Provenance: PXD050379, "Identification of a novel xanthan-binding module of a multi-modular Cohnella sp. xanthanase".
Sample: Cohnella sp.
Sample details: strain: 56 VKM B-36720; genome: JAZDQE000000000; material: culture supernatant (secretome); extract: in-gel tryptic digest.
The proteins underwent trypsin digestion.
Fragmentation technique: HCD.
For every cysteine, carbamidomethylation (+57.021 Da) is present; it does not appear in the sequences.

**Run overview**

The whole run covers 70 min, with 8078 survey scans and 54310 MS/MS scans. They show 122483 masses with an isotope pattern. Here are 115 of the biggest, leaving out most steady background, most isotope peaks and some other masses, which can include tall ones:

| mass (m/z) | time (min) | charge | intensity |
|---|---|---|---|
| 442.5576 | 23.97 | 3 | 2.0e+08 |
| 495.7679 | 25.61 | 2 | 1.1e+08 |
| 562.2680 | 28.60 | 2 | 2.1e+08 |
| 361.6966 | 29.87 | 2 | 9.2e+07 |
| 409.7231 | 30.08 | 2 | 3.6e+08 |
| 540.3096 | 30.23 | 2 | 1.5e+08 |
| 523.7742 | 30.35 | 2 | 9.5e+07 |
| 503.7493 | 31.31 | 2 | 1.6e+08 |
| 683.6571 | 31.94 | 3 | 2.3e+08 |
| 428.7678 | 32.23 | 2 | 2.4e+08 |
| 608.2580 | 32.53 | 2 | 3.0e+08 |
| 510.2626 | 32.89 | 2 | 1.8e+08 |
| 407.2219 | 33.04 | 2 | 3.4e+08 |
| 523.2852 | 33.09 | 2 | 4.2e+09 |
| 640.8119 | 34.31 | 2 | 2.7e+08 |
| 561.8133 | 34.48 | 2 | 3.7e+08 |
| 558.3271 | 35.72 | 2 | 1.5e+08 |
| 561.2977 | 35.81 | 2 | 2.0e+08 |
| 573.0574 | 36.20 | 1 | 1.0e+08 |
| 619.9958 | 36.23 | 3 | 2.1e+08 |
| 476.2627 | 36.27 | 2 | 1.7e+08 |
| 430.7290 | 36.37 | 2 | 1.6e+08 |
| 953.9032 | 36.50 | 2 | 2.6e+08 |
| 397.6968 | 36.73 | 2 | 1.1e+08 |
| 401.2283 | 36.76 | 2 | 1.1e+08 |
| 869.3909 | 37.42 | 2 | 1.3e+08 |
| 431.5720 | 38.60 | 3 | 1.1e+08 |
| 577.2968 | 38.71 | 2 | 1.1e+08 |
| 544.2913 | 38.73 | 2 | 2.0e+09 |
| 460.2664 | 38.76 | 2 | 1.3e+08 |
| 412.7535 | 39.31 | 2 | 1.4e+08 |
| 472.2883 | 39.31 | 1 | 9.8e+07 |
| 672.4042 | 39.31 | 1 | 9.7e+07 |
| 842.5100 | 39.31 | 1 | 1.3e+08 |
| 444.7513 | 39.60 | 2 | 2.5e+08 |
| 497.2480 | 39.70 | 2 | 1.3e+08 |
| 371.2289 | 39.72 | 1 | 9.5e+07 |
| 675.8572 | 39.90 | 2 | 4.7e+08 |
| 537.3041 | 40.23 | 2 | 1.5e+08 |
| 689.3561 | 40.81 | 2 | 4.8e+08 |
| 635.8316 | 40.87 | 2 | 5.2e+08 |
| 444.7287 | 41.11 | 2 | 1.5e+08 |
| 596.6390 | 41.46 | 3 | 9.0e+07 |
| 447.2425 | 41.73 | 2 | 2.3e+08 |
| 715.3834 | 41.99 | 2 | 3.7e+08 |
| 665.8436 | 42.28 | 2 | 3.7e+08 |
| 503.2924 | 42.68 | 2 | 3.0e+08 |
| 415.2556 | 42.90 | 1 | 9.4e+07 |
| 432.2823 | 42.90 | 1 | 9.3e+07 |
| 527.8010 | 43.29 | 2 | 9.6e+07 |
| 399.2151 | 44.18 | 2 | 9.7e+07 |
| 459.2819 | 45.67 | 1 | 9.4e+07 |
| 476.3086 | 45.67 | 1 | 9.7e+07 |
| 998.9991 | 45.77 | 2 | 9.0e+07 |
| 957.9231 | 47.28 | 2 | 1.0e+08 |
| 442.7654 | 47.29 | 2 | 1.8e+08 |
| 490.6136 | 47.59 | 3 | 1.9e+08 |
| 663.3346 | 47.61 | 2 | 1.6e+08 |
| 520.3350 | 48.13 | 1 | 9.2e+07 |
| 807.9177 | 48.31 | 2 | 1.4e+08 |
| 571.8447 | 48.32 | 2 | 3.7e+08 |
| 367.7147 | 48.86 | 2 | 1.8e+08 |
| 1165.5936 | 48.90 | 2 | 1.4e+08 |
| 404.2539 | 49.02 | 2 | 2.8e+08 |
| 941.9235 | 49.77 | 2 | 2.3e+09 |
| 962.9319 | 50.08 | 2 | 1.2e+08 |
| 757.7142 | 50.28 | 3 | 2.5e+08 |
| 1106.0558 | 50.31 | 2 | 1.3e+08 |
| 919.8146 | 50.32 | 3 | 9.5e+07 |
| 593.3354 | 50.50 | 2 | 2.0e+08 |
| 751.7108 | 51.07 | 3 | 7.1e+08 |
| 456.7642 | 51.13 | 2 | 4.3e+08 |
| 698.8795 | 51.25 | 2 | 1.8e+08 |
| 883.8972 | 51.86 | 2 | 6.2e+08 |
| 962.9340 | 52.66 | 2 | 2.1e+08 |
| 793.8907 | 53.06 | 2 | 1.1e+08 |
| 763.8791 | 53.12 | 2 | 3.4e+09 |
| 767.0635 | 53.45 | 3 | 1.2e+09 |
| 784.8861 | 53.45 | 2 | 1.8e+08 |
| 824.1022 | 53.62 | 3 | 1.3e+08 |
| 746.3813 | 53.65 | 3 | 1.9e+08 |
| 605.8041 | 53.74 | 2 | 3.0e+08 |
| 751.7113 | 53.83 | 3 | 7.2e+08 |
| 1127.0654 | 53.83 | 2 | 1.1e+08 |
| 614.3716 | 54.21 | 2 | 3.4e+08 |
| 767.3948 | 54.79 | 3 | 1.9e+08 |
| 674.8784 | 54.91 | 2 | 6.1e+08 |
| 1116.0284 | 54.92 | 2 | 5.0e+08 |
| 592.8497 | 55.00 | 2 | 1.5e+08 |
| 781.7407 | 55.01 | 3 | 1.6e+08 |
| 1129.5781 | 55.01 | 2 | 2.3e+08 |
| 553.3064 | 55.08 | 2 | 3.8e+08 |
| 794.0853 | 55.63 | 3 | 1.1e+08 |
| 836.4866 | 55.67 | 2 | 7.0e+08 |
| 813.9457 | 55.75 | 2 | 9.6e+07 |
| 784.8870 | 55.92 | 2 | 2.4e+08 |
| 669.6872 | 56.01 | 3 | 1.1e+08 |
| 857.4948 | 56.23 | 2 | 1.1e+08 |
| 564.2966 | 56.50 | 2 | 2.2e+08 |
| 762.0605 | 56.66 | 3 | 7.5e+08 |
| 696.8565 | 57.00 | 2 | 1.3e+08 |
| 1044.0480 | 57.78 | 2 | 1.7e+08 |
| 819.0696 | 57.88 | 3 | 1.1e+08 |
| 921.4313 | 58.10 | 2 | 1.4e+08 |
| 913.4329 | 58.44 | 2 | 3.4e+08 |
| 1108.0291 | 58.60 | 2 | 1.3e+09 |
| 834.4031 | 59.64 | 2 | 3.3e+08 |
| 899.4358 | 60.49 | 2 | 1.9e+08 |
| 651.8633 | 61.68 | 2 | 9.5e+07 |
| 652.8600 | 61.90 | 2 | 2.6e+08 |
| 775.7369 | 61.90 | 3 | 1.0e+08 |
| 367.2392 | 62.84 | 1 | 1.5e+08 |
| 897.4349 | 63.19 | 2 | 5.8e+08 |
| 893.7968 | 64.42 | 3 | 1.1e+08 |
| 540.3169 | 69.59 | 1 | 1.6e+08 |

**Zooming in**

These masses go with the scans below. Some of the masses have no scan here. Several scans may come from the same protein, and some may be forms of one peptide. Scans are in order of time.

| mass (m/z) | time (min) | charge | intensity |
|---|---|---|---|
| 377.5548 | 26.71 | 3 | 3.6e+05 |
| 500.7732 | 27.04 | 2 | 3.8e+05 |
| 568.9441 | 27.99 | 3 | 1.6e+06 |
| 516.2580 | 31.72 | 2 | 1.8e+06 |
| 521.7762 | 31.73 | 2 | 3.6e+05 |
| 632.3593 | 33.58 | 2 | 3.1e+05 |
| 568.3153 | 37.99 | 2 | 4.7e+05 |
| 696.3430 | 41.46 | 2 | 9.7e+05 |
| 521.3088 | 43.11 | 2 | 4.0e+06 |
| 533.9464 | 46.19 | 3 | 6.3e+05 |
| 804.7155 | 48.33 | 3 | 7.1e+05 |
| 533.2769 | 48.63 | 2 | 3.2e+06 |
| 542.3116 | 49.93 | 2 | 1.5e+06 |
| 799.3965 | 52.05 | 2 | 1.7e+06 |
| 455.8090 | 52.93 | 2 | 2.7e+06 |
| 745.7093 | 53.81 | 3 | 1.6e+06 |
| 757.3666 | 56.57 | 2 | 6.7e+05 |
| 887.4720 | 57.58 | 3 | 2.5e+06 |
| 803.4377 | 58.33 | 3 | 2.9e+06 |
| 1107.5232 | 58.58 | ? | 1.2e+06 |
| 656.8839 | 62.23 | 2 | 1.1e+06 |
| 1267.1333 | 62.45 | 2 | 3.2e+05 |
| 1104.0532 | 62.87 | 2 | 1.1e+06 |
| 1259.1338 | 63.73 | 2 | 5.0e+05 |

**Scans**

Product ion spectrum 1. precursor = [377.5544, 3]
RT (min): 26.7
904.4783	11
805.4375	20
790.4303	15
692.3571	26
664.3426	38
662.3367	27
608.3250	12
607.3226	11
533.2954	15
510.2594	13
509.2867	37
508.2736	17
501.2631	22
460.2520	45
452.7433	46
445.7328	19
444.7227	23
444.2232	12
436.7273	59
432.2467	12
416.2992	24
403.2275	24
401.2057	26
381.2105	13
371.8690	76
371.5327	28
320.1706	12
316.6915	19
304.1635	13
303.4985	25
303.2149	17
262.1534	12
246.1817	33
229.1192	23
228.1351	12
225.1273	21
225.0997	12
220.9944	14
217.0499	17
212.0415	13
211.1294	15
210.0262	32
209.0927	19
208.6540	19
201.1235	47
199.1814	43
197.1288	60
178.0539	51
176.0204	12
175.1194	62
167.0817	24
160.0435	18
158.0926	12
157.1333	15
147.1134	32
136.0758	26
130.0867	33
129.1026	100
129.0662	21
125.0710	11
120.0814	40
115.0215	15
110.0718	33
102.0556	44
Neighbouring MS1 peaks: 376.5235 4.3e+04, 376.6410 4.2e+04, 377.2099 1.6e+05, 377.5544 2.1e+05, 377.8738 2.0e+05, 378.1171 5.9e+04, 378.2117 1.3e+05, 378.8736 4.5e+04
Best match: LLNKETGEVK
Certainty: 0.99
Other contenders: none in contention
From: DNA-directed RNA polymerase subunit beta (rpoB, A0ABT6T956, Cohnella hashimotonis)
Fragment annotation: 102.0556 E immonium, 129.1026 y1-18, 130.0867 y1-17, 147.1134 y1, 199.1814 a2, 246.1817 y2, 432.2467 y4, 444.2232 y8-17(2+), 452.7433 y8(2+), 509.2867 y9(2+), 533.2954 y5, 662.3367 y6, 790.4303 y7, 904.4783 y8

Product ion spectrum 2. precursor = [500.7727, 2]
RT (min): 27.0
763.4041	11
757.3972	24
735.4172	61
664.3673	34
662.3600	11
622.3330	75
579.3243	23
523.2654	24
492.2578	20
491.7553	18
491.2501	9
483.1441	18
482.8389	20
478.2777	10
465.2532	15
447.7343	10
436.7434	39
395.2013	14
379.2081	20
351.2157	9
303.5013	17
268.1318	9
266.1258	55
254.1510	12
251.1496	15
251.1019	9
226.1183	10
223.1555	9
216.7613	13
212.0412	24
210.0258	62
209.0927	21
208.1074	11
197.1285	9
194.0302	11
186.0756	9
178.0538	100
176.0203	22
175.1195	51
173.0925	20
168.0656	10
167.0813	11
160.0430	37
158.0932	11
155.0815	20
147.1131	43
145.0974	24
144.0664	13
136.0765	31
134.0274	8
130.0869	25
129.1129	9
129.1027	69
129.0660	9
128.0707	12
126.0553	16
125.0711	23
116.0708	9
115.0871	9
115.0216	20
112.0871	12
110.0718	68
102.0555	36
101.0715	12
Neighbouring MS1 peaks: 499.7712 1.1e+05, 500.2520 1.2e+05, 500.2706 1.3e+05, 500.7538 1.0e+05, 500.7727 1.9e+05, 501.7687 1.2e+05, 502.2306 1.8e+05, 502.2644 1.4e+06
Best match: AGHLVQYGR
Certainty: 0.99
Other contenders: none in contention
From: DNA-directed RNA polymerase subunit beta (rpoB, A0ABT6T956, Cohnella hashimotonis)
Fragment annotation: 101.0715 a2, 110.0718 H immonium, 112.0871 R-17 immonium, 129.0660 b2, 129.1129 R immonium, 136.0765 Y immonium, 158.0932 y1-17, 175.1195 y1, 266.1258 b3, 351.2157 a4, 379.2081 b4, 395.2013 y3, 436.7434 y7(2+), 465.2532 y8(2+), 478.2777 b5, 492.2578 parent-17(2+), 523.2654 y4, 622.3330 y5, 735.4172 y6

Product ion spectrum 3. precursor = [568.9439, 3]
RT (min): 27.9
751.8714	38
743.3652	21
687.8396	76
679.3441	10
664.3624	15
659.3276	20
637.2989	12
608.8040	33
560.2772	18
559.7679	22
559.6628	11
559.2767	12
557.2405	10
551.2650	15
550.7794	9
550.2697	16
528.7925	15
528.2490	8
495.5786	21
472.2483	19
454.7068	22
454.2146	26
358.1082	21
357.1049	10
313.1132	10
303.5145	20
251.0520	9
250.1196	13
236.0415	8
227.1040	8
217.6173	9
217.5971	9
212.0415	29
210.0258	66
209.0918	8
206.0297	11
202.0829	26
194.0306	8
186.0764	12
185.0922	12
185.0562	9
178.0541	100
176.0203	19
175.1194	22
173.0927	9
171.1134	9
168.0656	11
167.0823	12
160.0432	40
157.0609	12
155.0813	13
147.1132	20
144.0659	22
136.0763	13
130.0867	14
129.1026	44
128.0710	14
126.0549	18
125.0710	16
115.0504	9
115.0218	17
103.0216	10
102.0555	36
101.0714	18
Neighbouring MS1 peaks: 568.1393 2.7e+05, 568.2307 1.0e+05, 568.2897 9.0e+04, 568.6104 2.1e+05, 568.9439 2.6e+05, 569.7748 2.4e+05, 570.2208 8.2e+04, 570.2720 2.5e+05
Best match: SNQGTCINQRPICR at M+1
Certainty: 0.99
Other contenders: none in contention
From: DNA-directed RNA polymerase subunit beta (rpoB, A0ABT6T956, Cohnella hashimotonis)
Fragment annotation: 101.0714 Q immonium, 175.1194 y1, 185.0562 b2-17, 202.0829 b2, 313.1132 b3-17, 472.2483 y7(2+), 528.7925 y8(2+), 608.8040 y9(2+), 659.3276 y10(2+), 687.8396 y11(2+), 743.3652 y12-17(2+), 751.8714 y12(2+)

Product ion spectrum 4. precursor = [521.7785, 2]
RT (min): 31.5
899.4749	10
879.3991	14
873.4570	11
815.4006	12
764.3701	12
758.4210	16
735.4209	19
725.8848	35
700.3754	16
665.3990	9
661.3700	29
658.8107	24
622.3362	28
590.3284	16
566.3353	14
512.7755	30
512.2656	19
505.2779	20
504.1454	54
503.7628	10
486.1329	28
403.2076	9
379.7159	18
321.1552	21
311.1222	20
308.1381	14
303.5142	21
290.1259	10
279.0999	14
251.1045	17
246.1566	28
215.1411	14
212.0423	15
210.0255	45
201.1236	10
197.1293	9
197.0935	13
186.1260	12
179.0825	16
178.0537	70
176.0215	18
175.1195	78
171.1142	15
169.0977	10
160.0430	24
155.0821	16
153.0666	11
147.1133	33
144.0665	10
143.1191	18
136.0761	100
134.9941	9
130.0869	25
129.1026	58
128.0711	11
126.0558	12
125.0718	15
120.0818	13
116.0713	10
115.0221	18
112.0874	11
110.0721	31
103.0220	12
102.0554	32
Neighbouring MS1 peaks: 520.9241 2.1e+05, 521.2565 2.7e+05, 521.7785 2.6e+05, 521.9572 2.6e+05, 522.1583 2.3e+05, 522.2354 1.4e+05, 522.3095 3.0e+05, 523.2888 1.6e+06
Relative to scan 2, the neutral mass is about 42.01 Da heavier. Shared peaks include that scan's y1, y5 and y6. Moved by the same mass: that scan's b3 to 308.1381.
Best match: [+42.0106]-AGHLVQYGR
Certainty: 0.90
Other contenders: none in contention
From: DNA-directed RNA polymerase subunit beta (rpoB, A0ABT6T956, Cohnella hashimotonis)
Fragment annotation: 110.0721 H immonium, 112.0874 R-17 immonium, 136.0761 Y immonium, 153.0666 b2-18, 175.1195 y1, 290.1259 b3-18, 308.1381 b3, 403.2076 b4-18, 512.7755 parent-18(2+), 622.3362 y5, 735.4209 y6

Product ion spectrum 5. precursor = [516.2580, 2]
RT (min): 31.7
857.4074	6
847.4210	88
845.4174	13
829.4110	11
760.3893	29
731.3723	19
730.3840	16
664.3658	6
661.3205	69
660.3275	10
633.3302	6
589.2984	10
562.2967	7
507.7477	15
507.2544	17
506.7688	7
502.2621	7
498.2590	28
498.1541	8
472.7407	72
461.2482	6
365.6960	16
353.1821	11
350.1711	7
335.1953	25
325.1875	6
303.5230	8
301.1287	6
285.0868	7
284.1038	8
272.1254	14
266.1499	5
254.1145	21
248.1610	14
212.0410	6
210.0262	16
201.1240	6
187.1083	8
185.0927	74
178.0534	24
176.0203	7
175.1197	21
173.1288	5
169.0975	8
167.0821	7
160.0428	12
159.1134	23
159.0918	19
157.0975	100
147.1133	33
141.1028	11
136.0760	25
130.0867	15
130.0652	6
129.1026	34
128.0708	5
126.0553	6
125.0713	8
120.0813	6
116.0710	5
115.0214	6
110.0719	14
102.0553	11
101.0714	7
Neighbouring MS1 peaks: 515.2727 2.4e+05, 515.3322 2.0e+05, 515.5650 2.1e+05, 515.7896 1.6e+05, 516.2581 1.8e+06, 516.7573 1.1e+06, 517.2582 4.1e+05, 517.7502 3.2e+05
Best match: SPSVYYSTK
Certainty: 0.99
Other contenders: none in contention
From: DNA-directed RNA polymerase subunit beta (rpoB, A0ABT6T956, Cohnella hashimotonis)
Fragment annotation: 129.1026 y1-18, 130.0867 y1-17, 136.0760 Y immonium, 147.1133 y1, 157.0975 a2, 159.1134 int SV-28, 167.0821 b2-18, 169.0975 int SV-18, 185.0927 b2, 187.1083 int SV, 248.1610 y2, 254.1145 b3-18, 272.1254 b3, 335.1953 y3, 350.1711 int SVY, 353.1821 b4-18, 472.7407 y8(2+), 498.2590 y4, 507.2544 parent-18(2+), 507.7477 parent-17(2+), 661.3205 y5, 760.3893 y6, 829.4110 y7-18, 847.4210 y7

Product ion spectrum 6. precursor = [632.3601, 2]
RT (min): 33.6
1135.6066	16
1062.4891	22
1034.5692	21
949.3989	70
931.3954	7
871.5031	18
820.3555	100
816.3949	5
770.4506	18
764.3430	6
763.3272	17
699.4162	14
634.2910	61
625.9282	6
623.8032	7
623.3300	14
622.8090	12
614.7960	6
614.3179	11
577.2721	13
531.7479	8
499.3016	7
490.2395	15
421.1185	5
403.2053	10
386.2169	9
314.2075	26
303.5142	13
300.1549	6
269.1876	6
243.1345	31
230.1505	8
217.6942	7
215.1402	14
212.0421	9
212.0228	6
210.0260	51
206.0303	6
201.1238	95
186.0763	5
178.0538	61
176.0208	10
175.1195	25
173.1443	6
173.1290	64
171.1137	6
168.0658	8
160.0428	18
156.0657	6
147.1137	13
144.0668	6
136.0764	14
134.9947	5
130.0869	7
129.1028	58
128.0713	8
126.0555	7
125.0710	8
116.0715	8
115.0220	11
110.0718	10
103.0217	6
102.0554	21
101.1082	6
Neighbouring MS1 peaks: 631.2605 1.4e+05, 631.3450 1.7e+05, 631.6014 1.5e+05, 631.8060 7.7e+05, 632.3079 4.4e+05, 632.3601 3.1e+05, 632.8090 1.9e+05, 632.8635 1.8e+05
Best match: KTYTATVIPNR
Certainty: 0.90
Other contenders: none in contention
From: DNA-directed RNA polymerase subunit beta (rpoB, A0ABT6T956, Cohnella hashimotonis)
Fragment annotation: 101.1082 a1, 136.0764 Y immonium, 175.1195 y1, 230.1505 b2, 386.2169 y3, 499.3016 y4, 699.4162 y6, 770.4506 y7, 871.5031 y8, 1034.5692 y9, 1135.6066 y10
Likely interfering peptide: SLLEGEGSSGGGGR/2 at m/z 631.81, with 201.1238 b2, 314.2075 b3, 403.2053 y5, 490.2395 y6, 577.2721 y7, 634.2910 y8, 820.3555 y10, 949.3989 y11, 1062.4891 y12

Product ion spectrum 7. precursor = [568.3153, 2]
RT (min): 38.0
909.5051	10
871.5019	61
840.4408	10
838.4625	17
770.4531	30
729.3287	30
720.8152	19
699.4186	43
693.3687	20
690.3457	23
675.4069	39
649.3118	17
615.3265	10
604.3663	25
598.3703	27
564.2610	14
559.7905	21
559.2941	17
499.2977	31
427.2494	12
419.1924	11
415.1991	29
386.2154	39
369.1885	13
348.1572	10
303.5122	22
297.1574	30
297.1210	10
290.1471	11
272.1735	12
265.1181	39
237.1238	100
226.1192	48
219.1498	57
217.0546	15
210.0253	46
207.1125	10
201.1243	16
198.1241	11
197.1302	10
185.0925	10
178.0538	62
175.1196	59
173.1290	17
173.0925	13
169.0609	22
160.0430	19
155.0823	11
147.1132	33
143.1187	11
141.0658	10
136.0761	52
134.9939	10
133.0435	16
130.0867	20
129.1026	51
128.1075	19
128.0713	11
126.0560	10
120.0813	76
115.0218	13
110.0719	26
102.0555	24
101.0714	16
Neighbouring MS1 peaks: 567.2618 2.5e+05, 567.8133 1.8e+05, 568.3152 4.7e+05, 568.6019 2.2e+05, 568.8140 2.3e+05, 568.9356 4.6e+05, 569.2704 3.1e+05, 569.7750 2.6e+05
Compared with scan 6, this peptide measures about 128.09 Da lighter. Recurring here: that scan's y1, y3, y4, y6, y7 and y8.
Best match: TYTATVIPNR
Certainty: 0.90
Other contenders: none in contention
From: DNA-directed RNA polymerase subunit beta (rpoB, A0ABT6T956, Cohnella hashimotonis)
Fragment annotation: 136.0761 Y immonium, 175.1196 y1, 237.1238 a2, 265.1181 b2, 348.1572 b3-18, 369.1885 y3-17, 386.2154 y3, 419.1924 b4-18, 427.2494 y8-18(2+), 499.2977 y4, 559.7905 parent-17(2+), 598.3703 y5, 699.4186 y6, 770.4531 y7, 871.5019 y8

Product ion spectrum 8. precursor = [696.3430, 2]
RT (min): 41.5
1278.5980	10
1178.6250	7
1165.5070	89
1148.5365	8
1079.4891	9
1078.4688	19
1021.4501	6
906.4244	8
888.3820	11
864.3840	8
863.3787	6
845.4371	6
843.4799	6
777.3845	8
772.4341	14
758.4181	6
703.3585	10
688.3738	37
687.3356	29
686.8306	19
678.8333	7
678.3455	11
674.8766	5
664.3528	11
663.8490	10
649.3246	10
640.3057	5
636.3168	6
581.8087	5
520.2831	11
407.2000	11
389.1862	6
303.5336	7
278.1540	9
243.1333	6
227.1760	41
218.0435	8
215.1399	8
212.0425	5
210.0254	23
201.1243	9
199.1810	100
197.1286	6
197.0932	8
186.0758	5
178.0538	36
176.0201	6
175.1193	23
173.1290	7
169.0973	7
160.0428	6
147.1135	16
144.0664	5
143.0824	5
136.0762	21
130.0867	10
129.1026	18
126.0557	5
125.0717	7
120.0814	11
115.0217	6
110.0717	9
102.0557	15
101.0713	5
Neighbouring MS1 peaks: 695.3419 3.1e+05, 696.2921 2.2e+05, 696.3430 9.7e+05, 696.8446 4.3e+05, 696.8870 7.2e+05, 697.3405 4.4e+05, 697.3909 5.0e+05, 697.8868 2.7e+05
Best match: ILSGDEQEIEMK
Certainty: 0.99
Other contenders: none in contention
From: a variant or close relative of DNA-directed RNA polymerase subunit beta (rpoB, A0ABT6T956, Cohnella hashimotonis)
Fragment annotation: 101.0713 Q immonium, 102.0557 E immonium, 129.1026 y1-18, 130.0867 y1-17, 147.1135 y1, 173.1290 int LS-28, 199.1810 a2, 201.1243 int LS, 215.1399 int EI-28, 227.1760 b2, 243.1333 int EI, 278.1540 y2, 389.1862 y3-18, 407.2000 y3, 520.2831 y4, 649.3246 y5, 687.3356 parent-18(2+), 777.3845 y6, 906.4244 y7, 1021.4501 y8, 1078.4688 y9, 1165.5070 y10, 1278.5980 y11

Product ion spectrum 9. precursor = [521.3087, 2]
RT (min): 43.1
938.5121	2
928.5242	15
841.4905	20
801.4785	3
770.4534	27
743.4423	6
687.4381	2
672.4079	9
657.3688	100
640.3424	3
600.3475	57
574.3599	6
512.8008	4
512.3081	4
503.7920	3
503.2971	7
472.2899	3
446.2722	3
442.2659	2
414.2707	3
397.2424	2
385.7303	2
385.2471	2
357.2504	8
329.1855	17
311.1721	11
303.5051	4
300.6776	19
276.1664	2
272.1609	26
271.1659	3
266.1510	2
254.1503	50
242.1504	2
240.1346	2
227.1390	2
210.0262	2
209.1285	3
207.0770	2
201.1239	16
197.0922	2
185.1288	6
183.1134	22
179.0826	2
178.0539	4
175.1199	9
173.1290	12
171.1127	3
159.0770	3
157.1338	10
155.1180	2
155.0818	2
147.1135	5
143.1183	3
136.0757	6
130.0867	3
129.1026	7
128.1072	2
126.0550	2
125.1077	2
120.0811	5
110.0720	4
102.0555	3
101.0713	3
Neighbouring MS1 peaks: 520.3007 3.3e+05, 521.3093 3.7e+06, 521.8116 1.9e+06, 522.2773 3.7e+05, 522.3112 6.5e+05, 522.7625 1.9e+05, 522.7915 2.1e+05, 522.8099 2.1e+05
Best match: LSALGPGGLTR
Certainty: 0.99
Other contenders: none in contention
From: DNA-directed RNA polymerase subunit beta (rpoB, A0ABT6T956, Cohnella hashimotonis)
Fragment annotation: 143.1183 int LG-28, 155.0818 int GP, 157.1338 int AL-28, 159.0770 int SA, 171.1127 int LG, 173.1290 a2, 175.1199 y1, 183.1134 b2-18, 185.1288 int AL, 201.1239 b2, 242.1504 int ALG, 254.1503 b3-18, 272.1609 b3, 276.1664 y2, 300.6776 y6(2+), 329.1855 y7(2+), 357.2504 a4, 385.2471 b4, 385.7303 y8(2+), 414.2707 a5, 442.2659 b5, 446.2722 y4, 503.2971 y5, 600.3475 y6, 640.3424 y7-17, 657.3688 y7, 770.4534 y8, 841.4905 y9, 928.5242 y10

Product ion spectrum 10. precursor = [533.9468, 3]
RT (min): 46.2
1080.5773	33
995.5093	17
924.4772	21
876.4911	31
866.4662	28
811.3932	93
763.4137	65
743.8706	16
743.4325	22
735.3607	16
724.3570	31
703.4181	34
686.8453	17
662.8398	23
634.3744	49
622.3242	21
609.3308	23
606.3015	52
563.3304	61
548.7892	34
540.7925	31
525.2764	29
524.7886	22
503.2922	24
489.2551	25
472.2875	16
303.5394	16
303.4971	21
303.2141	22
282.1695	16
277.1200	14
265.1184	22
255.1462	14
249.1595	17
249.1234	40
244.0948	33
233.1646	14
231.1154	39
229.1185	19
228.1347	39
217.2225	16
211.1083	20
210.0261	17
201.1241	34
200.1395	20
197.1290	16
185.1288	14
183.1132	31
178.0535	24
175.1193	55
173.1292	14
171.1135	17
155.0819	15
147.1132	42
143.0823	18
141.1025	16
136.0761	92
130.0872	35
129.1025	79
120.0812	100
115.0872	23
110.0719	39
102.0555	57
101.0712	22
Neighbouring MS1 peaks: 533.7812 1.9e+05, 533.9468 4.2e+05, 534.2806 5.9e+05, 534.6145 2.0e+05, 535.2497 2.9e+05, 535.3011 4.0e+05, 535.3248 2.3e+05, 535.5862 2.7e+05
Best match: INEYGFIEAPYRK
Certainty: 0.99
Other contenders: none in contention
From: DNA-directed RNA polymerase subunit beta (rpoB, A0ABT6T956, Cohnella hashimotonis)
Fragment annotation: 102.0555 E immonium, 120.0812 F immonium, 129.1025 y1-18, 130.0872 y1-17, 136.0761 Y immonium, 147.1132 y1, 200.1395 a2, 211.1083 b2-17, 228.1347 b2, 282.1695 y4(2+), 303.2141 y2, 540.7925 y9(2+), 563.3304 y4, 622.3242 y10(2+), 634.3744 y5, 686.8453 y11(2+), 735.3607 y12-17(2+), 743.8706 y12(2+), 763.4137 y6, 876.4911 y7, 1080.5773 y9

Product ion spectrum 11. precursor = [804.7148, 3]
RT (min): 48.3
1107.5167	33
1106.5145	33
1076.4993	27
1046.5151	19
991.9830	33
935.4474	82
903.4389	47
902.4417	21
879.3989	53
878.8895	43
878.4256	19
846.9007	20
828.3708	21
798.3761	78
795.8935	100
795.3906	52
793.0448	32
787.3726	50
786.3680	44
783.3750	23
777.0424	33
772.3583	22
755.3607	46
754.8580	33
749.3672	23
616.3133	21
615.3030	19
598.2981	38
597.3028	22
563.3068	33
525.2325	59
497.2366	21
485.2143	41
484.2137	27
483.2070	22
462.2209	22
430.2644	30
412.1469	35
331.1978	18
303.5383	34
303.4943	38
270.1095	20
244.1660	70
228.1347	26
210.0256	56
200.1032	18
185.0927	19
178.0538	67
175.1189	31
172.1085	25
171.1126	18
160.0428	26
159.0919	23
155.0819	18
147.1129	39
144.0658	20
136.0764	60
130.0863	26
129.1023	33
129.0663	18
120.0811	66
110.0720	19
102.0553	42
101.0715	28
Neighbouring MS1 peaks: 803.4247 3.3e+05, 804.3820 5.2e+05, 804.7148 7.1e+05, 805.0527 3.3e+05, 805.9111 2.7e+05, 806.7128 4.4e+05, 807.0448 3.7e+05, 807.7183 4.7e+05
Best match: QADNILTM[+15.9949]PSDRVDYMDVSPK at M+1
Certainty: 0.80
Other contenders: QADN[+0.9840]ILTM[+15.9949]PSDRVDYMDVSPK, probability 0.10
From: DNA-directed RNA polymerase subunit beta (rpoB, A0ABT6T956, Cohnella hashimotonis)
Fragment annotation for the leading candidate: 101.0715 a1, 129.1023 y1-18, 130.0863 y1-17, 136.0764 Y immonium, 147.1129 y1, 172.1085 a2, 200.1032 b2, 244.1660 y2, 331.1978 y3, 412.1469 b4-17, 430.2644 y4, 525.2325 b5-17, 754.8580 y13(2+), 755.3607 y13(2+) isotope, 798.3761 parent-18(3+), 828.3708 y14(2+), 846.9007 y15-64(2+), 878.8895 y15(2+), 879.3989 y15(2+) isotope, 903.4389 y16-64(2+), 935.4474 y16(2+), 991.9830 y17(2+), 1106.5145 y19(2+)

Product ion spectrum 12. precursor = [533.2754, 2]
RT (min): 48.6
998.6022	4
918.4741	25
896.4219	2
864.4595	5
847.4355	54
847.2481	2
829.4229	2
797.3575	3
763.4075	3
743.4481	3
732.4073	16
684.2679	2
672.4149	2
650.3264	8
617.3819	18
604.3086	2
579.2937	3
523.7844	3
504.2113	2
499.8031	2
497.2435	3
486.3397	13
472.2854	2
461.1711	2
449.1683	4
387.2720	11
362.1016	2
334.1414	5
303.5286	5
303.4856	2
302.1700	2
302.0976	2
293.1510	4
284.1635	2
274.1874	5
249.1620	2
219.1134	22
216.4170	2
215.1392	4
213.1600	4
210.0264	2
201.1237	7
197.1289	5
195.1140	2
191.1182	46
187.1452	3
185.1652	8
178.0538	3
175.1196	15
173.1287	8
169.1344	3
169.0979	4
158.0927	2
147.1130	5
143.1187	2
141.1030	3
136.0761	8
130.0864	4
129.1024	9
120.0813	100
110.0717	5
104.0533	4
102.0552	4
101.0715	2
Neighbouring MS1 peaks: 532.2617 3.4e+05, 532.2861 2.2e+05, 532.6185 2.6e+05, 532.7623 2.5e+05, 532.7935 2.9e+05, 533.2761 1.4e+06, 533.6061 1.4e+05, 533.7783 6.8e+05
Best match: FADDMVIVR
Certainty: 0.99
Other contenders: none in contention
From: DNA-directed RNA polymerase subunit beta (rpoB, A0ABT6T956, Cohnella hashimotonis)
Fragment annotation: 104.0533 M immonium, 120.0813 F immonium, 158.0927 y1-17, 175.1196 y1, 185.1652 int VI-28, 191.1182 a2, 213.1600 int VI, 219.1134 b2, 274.1874 y2, 302.0976 int ADD, 334.1414 b3, 362.1016 int DDM, 387.2720 y3, 449.1683 b4, 461.1711 int DDMV, 486.3397 y4, 617.3819 y5, 732.4073 y6, 829.4229 y7-18, 847.4355 y7, 918.4741 y8

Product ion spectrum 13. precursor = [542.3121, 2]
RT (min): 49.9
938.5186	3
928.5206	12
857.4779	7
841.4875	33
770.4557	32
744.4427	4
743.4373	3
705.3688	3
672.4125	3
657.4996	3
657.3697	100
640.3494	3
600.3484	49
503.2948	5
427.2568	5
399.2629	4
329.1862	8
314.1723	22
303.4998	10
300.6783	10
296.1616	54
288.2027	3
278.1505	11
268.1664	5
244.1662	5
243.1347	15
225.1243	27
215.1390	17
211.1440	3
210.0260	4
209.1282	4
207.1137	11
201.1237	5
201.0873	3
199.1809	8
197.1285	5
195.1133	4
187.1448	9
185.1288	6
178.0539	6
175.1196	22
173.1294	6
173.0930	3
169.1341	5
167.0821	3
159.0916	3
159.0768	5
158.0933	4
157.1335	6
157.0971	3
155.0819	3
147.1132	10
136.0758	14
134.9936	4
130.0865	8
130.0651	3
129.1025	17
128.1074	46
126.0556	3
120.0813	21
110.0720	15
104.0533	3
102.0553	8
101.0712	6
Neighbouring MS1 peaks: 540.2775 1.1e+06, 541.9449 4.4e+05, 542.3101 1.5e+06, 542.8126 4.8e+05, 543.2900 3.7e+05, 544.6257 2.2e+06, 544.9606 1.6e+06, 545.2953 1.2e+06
Against scan 9, the neutral mass is about 42.01 Da heavier. Shared peaks include that scan's y5, y6, y6(2+), y7, y7(2+), y8, y9 and y10. Shifted by that mass: that scan's b2 to 243.1347, b3 to 314.1723, b4 to 427.2568.
Best match: [+42.0106]-LSALGPGGLTR
Certainty: 0.85
Other contenders: none in contention
From: DNA-directed RNA polymerase subunit beta (rpoB, A0ABT6T956, Cohnella hashimotonis)
Fragment annotation: 128.1074 a1, 155.0819 int GP, 157.1335 int AL-28, 158.0933 y1-17, 159.0768 int SA, 175.1196 y1, 185.1288 int AL, 215.1390 a2, 225.1243 b2-18, 243.1347 b2, 268.1664 int LGP, 296.1616 b3-18, 300.6783 y6(2+), 314.1723 b3, 329.1862 y7(2+), 399.2629 a4, 427.2568 b4, 503.2948 y5, 600.3484 y6, 640.3494 y7-17, 657.3697 y7, 770.4557 y8, 841.4875 y9, 928.5206 y10

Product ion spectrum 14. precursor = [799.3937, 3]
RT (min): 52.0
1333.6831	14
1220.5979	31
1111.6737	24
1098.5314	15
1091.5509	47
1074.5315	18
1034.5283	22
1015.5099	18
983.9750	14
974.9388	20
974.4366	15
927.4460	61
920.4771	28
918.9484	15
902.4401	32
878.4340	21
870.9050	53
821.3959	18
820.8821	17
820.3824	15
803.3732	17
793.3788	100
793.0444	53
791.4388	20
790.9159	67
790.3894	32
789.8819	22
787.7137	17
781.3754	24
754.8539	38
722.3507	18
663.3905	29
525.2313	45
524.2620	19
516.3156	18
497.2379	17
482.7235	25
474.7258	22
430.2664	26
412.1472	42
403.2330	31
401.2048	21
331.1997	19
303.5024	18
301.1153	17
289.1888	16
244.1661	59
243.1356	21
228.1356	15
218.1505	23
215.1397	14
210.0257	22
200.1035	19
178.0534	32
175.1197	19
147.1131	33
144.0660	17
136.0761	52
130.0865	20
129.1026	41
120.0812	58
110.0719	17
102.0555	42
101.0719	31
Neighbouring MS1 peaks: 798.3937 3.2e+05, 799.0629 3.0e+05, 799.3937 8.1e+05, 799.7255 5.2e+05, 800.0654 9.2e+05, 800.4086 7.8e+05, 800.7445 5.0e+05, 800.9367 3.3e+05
Best match: QADNILTMPSDRVDYMDVSPK at M+1
Certainty: 0.80
Other contenders: none in contention
From: DNA-directed RNA polymerase subunit beta (rpoB, A0ABT6T956, Cohnella hashimotonis), if the peptide is right
Fragment annotation: 101.0719 a1, 129.1026 y1-18, 130.0865 y1-17, 136.0761 Y immonium, 147.1131 y1, 200.1035 b2, 215.1397 int LT, 228.1356 int NI, 244.1661 y2, 301.1153 int ADN, 331.1997 y3, 412.1472 b4-17, 430.2664 y4, 525.2313 b5-17, 754.8539 y13(2+), 793.0444 parent-18(3+), 793.3788 parent-17(3+), 820.3824 y14(2+), 820.8821 y14(2+) isotope, 821.3959 y7-18, 870.9050 y15(2+), 927.4460 y16(2+), 974.4366 b17-18(2+), 974.9388 b17-17(2+), 983.9750 y17(2+), 1098.5314 y19(2+)

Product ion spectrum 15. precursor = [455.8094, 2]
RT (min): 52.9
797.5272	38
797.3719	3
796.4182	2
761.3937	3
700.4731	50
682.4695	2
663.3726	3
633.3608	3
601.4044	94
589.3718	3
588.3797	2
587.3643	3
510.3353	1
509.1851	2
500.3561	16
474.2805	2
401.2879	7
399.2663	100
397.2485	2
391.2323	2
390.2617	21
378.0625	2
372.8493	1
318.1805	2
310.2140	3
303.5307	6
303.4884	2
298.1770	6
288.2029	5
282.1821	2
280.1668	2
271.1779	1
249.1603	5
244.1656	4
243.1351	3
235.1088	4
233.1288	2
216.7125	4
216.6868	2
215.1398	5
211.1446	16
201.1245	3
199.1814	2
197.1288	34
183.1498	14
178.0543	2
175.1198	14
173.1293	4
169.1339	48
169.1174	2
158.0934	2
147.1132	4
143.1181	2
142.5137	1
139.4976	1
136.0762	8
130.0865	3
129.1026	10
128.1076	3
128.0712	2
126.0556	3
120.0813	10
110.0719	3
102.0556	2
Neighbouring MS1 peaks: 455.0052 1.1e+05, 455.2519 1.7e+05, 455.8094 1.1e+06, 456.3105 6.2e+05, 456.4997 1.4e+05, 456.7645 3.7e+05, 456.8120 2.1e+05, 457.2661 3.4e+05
Best match: IPVTVLLR
Certainty: 0.99
Other contenders: none in contention
From: DNA-directed RNA polymerase subunit beta (rpoB, A0ABT6T956, Cohnella hashimotonis)
Fragment annotation: 158.0934 y1-17, 169.1339 int PV-28, 173.1293 int VT-28, 175.1198 y1, 183.1498 a2, 197.1288 int PV, 201.1245 int VT, 211.1446 b2, 271.1779 y2-17, 280.1668 int PVT-18, 288.2029 y2, 298.1770 int PVT, 310.2140 b3, 390.2617 y7-18(2+), 397.2485 int PVTV, 399.2663 y7(2+), 401.2879 y3, 500.3561 y4, 601.4044 y5, 700.4731 y6, 797.5272 y7

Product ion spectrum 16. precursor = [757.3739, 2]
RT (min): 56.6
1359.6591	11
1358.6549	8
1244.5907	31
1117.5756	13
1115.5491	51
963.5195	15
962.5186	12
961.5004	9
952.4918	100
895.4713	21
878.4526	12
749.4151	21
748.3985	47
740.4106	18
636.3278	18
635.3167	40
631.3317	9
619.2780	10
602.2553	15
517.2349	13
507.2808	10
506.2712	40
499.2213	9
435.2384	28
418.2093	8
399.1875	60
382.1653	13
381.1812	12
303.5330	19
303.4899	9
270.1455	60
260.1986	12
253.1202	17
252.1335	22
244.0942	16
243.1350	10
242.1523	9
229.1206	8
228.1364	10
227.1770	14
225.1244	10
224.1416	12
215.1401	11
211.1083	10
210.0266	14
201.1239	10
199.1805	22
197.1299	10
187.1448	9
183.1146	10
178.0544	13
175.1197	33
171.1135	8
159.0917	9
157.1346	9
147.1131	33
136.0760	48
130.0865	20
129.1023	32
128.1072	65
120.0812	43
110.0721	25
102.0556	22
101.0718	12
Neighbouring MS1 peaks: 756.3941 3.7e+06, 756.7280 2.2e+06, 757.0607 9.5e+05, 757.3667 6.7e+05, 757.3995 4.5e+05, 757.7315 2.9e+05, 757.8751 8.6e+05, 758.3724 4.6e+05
Best match: [+42.0106]-INEYGFIEAPYR
Certainty: 0.70
Other contenders: none in contention
From: DNA-directed RNA polymerase subunit beta (rpoB, A0ABT6T956, Cohnella hashimotonis), if the peptide is right
Fragment annotation: 102.0556 E immonium, 120.0812 F immonium, 128.1072 a1, 136.0760 Y immonium, 175.1197 y1, 215.1401 int IE-28, 225.1244 int IE-18, 242.1523 a2, 243.1350 int IE, 244.0942 int NE, 252.1335 b2-18, 253.1202 b2-17, 270.1455 b2, 381.1812 b3-18, 382.1653 b3-17, 399.1875 b3, 418.2093 y3-17, 435.2384 y3, 506.2712 y4, 602.2553 b5-17, 619.2780 b5, 635.3167 y5, 748.3985 y6, 878.4526 y7-17, 895.4713 y7, 952.4918 y8, 1115.5491 y9, 1244.5907 y10, 1358.6549 y11, 1359.6591 y11 isotope

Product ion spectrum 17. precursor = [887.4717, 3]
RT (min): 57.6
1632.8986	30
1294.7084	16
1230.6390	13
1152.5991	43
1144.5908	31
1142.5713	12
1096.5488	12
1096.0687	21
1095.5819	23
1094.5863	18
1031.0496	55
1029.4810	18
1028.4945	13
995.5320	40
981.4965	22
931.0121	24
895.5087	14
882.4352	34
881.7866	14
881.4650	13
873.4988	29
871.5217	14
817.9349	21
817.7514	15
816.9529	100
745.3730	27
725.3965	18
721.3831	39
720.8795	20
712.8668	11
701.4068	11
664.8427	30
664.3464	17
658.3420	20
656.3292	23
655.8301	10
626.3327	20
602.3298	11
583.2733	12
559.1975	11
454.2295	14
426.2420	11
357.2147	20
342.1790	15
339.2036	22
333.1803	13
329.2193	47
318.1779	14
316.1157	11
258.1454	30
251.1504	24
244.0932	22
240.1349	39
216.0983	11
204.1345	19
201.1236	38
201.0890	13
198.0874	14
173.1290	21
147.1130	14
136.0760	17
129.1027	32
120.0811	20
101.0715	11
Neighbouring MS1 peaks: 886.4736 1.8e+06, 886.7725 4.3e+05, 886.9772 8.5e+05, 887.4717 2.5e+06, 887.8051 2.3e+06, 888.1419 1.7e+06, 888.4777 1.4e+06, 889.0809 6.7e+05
Best match: VTGVNEAEDIPLQSILVHSPVEEGK
Certainty: 0.99
Other contenders: none in contention
From: DNA-directed RNA polymerase subunit beta (rpoB, A0ABT6T956, Cohnella hashimotonis)
Fragment annotation: 101.0715 Q immonium, 129.1027 y1-18, 147.1130 y1, 173.1290 a2, 198.0874 int QS-18, 201.0890 int EA, 201.1236 b2, 204.1345 y2, 216.0983 int QS, 240.1349 b3-18, 244.0932 int NE, 258.1454 b3, 316.1157 int AED, 329.2193 a4, 333.1803 y3, 339.2036 b4-18, 357.2147 b4, 454.2295 b5-17, 583.2733 b6-17, 658.3420 y6, 745.3730 y7, 816.9529 y15(2+), 873.4988 y16(2+), 881.4650 parent-18(3+), 881.7866 parent-17(3+), 882.4352 y8, 931.0121 y17(2+), 981.4965 y9, 995.5320 y18(2+), 1028.4945 b10, 1031.0496 y19(2+), 1094.5863 y10, 1095.5819 y20(2+), 1152.5991 y21(2+), 1230.6390 y23(2+), 1294.7084 y12, 1632.8986 y15

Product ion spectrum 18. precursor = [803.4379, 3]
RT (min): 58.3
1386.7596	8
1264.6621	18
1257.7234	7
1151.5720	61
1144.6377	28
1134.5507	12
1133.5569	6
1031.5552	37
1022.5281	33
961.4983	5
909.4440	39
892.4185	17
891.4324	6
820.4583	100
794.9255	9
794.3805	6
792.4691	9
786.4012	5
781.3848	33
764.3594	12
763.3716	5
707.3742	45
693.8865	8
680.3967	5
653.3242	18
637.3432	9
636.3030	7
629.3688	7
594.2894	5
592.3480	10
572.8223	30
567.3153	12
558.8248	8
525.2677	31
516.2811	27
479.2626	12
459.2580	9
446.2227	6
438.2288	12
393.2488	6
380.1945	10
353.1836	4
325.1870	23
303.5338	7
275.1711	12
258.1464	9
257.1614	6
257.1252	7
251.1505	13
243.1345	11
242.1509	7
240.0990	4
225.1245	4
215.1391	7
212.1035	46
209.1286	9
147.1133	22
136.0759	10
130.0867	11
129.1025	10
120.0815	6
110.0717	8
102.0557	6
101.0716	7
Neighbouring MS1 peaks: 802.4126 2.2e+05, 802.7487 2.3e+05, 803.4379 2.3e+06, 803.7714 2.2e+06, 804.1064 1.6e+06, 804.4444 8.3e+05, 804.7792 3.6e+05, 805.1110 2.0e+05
Best match: IHEVLDIPNLIEIQQQSYQK
Certainty: 0.99
Other contenders: none in contention
From: DNA-directed RNA polymerase subunit beta (rpoB, A0ABT6T956, Cohnella hashimotonis)
Fragment annotation: 101.0716 Q immonium, 102.0557 E immonium, 110.0717 H immonium, 129.1025 y1-18, 130.0867 y1-17, 136.0759 Y immonium, 147.1133 y1, 212.1035 int PN, 215.1391 int IE-28, 225.1245 int IE-18, 242.1509 int IQ, 243.1345 int IE, 251.1505 b2, 257.1252 int QQ, 257.1614 y2-18, 258.1464 y2-17, 275.1711 y2, 325.1870 int IPN, 380.1945 b3, 446.2227 y7-18(2+), 459.2580 b8(2+), 479.2626 b4, 516.2811 b9(2+), 525.2677 y4, 567.3153 int PNLIE, 572.8223 b10(2+), 592.3480 b5, 629.3688 b11(2+), 636.3030 y5-17, 653.3242 y5, 680.3967 int PNLIEI, 693.8865 b12(2+), 707.3742 b6, 763.3716 y6-18, 764.3594 y6-17, 781.3848 y6, 786.4012 y13-17(2+), 794.9255 y13(2+), 820.4583 b7, 891.4324 y7-18, 892.4185 y7-17, 909.4440 y7, 1022.5281 y8, 1031.5552 b9, 1133.5569 y9-18, 1134.5507 y9-17, 1144.6377 b10, 1151.5720 y9, 1257.7234 b11, 1264.6621 y10, 1386.7596 b12

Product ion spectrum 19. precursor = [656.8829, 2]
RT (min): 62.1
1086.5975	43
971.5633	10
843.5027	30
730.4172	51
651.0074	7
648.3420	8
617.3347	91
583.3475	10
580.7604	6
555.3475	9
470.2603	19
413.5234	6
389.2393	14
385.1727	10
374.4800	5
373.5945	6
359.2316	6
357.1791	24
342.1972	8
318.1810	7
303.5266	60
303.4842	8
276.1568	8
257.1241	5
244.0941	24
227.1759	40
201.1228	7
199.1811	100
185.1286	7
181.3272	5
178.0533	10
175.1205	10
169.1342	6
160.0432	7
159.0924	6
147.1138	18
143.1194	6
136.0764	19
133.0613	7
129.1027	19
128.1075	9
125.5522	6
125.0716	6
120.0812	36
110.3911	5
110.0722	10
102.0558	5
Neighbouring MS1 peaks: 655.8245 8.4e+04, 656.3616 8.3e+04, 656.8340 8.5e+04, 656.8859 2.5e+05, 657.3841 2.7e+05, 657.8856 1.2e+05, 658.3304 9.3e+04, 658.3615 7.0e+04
Best match: LLDQILPMLEK
Certainty: 0.99
Other contenders: none in contention
From: DNA-directed RNA polymerase subunit beta (rpoB, A0ABT6T956, Cohnella hashimotonis)
Fragment annotation: 102.0558 E immonium, 129.1027 y1-18, 147.1138 y1, 199.1811 a2, 227.1759 b2, 244.0941 int DQ, 276.1568 y2, 357.1791 int LDQ, 389.2393 y3, 470.2603 b4, 555.3475 a5, 583.3475 b5, 617.3347 y5, 730.4172 y6, 843.5027 y7, 971.5633 y8, 1086.5975 y9

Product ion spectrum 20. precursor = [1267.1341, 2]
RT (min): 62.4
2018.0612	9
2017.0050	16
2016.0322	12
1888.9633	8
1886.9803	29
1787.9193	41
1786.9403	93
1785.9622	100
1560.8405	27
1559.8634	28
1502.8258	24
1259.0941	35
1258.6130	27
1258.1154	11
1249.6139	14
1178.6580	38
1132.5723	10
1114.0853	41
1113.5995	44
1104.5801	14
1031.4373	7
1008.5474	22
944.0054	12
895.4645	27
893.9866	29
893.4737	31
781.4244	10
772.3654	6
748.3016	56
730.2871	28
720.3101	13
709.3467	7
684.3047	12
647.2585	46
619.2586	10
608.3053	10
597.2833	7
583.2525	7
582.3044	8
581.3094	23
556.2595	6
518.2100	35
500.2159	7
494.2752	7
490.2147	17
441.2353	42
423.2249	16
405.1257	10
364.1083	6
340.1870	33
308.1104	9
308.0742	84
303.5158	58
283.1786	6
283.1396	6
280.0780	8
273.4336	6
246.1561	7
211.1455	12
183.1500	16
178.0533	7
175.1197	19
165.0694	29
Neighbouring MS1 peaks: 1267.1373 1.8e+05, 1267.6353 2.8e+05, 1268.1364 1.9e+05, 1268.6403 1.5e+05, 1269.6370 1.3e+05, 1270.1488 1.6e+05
Best match: M[+15.9949]CPIETPEGPNIGLINSLSTFAR
Certainty: 0.99
Other contenders: none in contention
From: DNA-directed RNA polymerase subunit beta (rpoB, A0ABT6T956, Cohnella hashimotonis)
Fragment annotation: 175.1197 y1, 183.1500 int PI-28, 211.1455 int PI, 246.1561 y2, 280.0780 a2, 308.0742 b2, 340.1870 int PIE, 405.1257 b3, 441.2353 int PIET, 490.2147 a4, 494.2752 y4, 500.2159 int CPIE, 518.2100 b4, 581.3094 y5, 583.2525 b5-64, 608.3053 int PEGPNI, 619.2586 a5, 647.2585 b5, 684.3047 b6-64, 720.3101 a6, 730.2871 b6-18, 748.3016 b6, 781.4244 y7, 893.4737 y17(2+), 895.4645 y8, 944.0054 y18(2+), 1008.5474 y9, 1031.4373 b9, 1104.5801 y21-18(2+), 1113.5995 y21(2+), 1178.6580 y11, 1258.1154 parent-18(2+), 1258.6130 parent-17(2+), 1502.8258 y14, 1559.8634 y15, 1785.9622 y17, 1886.9803 y18, 1888.9633 b18-64, 2016.0322 y19

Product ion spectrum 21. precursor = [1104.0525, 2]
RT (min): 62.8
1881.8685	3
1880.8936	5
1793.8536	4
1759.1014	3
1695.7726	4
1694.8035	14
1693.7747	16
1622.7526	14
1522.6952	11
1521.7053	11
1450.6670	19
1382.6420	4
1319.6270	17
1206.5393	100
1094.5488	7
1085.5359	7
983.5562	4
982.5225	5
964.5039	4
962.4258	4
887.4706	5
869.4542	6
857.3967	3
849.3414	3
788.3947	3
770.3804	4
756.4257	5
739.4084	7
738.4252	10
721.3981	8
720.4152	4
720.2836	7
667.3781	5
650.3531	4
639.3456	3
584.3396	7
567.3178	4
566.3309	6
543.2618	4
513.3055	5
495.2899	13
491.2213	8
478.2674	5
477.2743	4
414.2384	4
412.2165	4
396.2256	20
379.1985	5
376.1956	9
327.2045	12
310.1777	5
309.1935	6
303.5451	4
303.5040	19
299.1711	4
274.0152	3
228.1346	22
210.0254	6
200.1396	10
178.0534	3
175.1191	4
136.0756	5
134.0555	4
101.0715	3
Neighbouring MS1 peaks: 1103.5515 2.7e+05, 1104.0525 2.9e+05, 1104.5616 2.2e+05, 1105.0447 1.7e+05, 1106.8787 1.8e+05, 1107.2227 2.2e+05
Best match: QVVSVATAMIPFLENDDSNR at M+1
Certainty: 0.99
Other contenders: none in contention
From: DNA-directed RNA polymerase subunit beta (rpoB, A0ABT6T956, Cohnella hashimotonis)
Fragment annotation: 101.0715 a1, 175.1191 y1, 200.1396 a2, 228.1346 b2, 309.1935 b3-18, 310.1777 b3-17, 327.2045 b3, 376.1956 y3, 396.2256 b4-18, 414.2384 b4, 491.2213 y4, 495.2899 b5-18, 513.3055 b5, 566.3309 b6-18, 567.3178 b6-17, 584.3396 b6, 667.3781 b7-18, 720.2836 y6, 738.4252 b8-18, 739.4084 b8-17, 756.4257 b8, 849.3414 y7, 869.4542 b9-18, 887.4706 b9, 962.4258 y8, 1094.5488 parent-18(2+), 1206.5393 y10, 1319.6270 y11, 1450.6670 y12, 1521.7053 y13, 1622.7526 y14, 1693.7747 y15

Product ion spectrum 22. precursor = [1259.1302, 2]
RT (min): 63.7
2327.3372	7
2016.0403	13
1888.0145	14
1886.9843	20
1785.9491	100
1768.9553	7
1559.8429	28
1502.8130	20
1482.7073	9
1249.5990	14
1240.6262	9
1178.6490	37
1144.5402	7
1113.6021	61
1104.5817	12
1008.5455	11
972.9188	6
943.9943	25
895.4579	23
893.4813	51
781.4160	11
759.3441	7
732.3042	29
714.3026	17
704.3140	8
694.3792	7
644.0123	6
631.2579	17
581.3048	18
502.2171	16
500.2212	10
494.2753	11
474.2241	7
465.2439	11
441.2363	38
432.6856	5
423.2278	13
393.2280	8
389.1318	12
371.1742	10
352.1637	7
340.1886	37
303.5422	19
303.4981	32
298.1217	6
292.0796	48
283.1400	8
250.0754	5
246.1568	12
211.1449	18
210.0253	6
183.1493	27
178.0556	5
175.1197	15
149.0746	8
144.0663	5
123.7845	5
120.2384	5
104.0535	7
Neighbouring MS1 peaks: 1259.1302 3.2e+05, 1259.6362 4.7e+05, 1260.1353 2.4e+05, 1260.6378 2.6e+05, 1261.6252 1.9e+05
Relative to scan 20, the neutral mass is about 16.01 Da lighter. The peaks in common include that scan's y14, y15, y17, y17(2+), y18, y18(2+), y19 and y21(2+). Shifted by that mass: scan 20's b5 to 631.2579, b6 to 732.3042.
Best match: MCPIETPEGPNIGLINSLSTFAR
Certainty: 0.99
Other contenders: none in contention
From: DNA-directed RNA polymerase subunit beta (rpoB, A0ABT6T956, Cohnella hashimotonis)
Fragment annotation: 104.0535 M immonium, 175.1197 y1, 183.1493 int PI-28, 211.1449 int PI, 246.1568 y2, 292.0796 b2, 340.1886 int PIE, 371.1742 int CPI, 389.1318 b3, 393.2280 y3, 441.2363 int PIET, 474.2241 a4, 494.2753 y4, 500.2212 int CPIE, 502.2171 b4, 581.3048 y5, 631.2579 b5, 694.3792 y6, 704.3140 a6, 714.3026 b6-18, 732.3042 b6, 781.4160 y7, 893.4813 y17(2+), 895.4579 y8, 943.9943 y18(2+), 1008.5455 y9, 1104.5817 y21-18(2+), 1113.6021 y21(2+), 1178.6490 y11, 1502.8130 y14, 1559.8429 y15, 1768.9553 y17-17, 1785.9491 y17, 1886.9843 y18, 2016.0403 y19

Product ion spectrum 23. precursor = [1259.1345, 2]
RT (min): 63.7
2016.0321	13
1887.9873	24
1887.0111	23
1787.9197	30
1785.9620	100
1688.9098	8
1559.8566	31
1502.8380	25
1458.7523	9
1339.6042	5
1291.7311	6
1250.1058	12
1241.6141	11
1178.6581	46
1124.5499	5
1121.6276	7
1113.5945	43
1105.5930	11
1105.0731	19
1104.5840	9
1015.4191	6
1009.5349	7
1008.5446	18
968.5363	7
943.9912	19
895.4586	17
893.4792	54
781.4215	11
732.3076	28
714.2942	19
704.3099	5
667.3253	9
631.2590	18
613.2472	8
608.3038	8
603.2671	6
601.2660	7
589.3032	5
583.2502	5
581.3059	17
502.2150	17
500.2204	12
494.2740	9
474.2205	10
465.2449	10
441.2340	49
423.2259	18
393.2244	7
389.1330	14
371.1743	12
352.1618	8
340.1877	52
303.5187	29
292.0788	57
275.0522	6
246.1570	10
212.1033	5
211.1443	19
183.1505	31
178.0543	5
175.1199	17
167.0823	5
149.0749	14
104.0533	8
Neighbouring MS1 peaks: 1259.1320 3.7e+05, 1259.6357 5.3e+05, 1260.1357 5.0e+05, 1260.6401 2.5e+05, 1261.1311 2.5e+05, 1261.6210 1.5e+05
Same precursor as scan 22 and at about the same time. The peaks in common include scan 22's y14, y15, y17, y17(2+), y18, y18(2+), y19 and y21(2+).
Best match: MCPIETPEGPNIGLINSLSTFAR
Certainty: 0.99
Other contenders: none in contention
From: DNA-directed RNA polymerase subunit beta (rpoB, A0ABT6T956, Cohnella hashimotonis)
Fragment annotation: 104.0533 M immonium, 175.1199 y1, 183.1505 int PI-28, 211.1443 int PI, 212.1033 int PN, 246.1570 y2, 292.0788 b2, 340.1877 int PIE, 371.1743 int CPI, 389.1330 b3, 393.2244 y3, 441.2340 int PIET, 474.2205 a4, 494.2740 y4, 500.2204 int CPIE, 502.2150 b4, 581.3059 y5, 603.2671 a5, 608.3038 int PEGPNI, 613.2472 b5-18, 631.2590 b5, 704.3099 a6, 714.2942 b6-18, 732.3076 b6, 781.4215 y7, 893.4792 y17(2+), 895.4586 y8, 943.9912 y18(2+), 1008.5446 y9, 1015.4191 b9, 1105.0731 y21-17(2+), 1113.5945 y21(2+), 1121.6276 y10, 1178.6581 y11, 1291.7311 y12, 1339.6042 b12, 1502.8380 y14, 1559.8566 y15, 1688.9098 y16, 1785.9620 y17, 1887.0111 y18, 2016.0321 y19

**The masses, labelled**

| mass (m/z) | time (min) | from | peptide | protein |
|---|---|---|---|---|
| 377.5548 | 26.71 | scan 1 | LLNKETGEVK | rpoB |
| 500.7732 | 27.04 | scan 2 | AGHLVQYGR | rpoB |
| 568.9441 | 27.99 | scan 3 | SNQGTCINQRPICR at M+1 | rpoB |
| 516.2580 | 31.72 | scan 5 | SPSVYYSTK | rpoB |
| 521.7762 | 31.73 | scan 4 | [+42.0106]-AGHLVQYGR | rpoB |
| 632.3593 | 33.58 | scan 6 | KTYTATVIPNR | rpoB |
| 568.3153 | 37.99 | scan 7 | TYTATVIPNR | rpoB |
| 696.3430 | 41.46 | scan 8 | ILSGDEQEIEMK | a variant or close relative of rpoB |
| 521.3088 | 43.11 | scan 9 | LSALGPGGLTR | rpoB |
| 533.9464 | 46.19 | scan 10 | INEYGFIEAPYRK | rpoB |
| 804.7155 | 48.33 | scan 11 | QADNILTM[+15.9949]PSDRVDYMDVSPK at M+1 (uncertain) | rpoB |
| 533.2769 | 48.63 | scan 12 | FADDMVIVR | rpoB |
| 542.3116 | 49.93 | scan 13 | [+42.0106]-LSALGPGGLTR | rpoB |
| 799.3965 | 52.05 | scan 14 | QADNILTMPSDRVDYMDVSPK at M+1 (uncertain) | rpoB, if the peptide is right |
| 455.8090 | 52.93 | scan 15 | IPVTVLLR | rpoB |
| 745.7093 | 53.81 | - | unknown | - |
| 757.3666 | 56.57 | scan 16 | [+42.0106]-INEYGFIEAPYR (uncertain) | rpoB, if the peptide is right |
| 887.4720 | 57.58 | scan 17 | VTGVNEAEDIPLQSILVHSPVEEGK | rpoB |
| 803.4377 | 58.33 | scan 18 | IHEVLDIPNLIEIQQQSYQK | rpoB |
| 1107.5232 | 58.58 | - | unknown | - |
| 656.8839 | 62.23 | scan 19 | LLDQILPMLEK | rpoB |
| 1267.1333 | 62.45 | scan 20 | M[+15.9949]CPIETPEGPNIGLINSLSTFAR | rpoB |
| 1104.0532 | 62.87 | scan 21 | QVVSVATAMIPFLENDDSNR at M+1 | rpoB |
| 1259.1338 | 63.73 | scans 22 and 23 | MCPIETPEGPNIGLINSLSTFAR | rpoB |

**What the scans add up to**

- Scans 1, 2, 3, 4, 5, 6, 7, 8, 9, 10, 11, 12, 13, 15, 17, 18, 19, 20, 21, 22 and 23: 17 peptides of DNA-directed RNA polymerase subunit beta (rpoB, A0ABT6T956, Cohnella hashimotonis) or of its close relatives. Scans 14 and 16 may belong here too.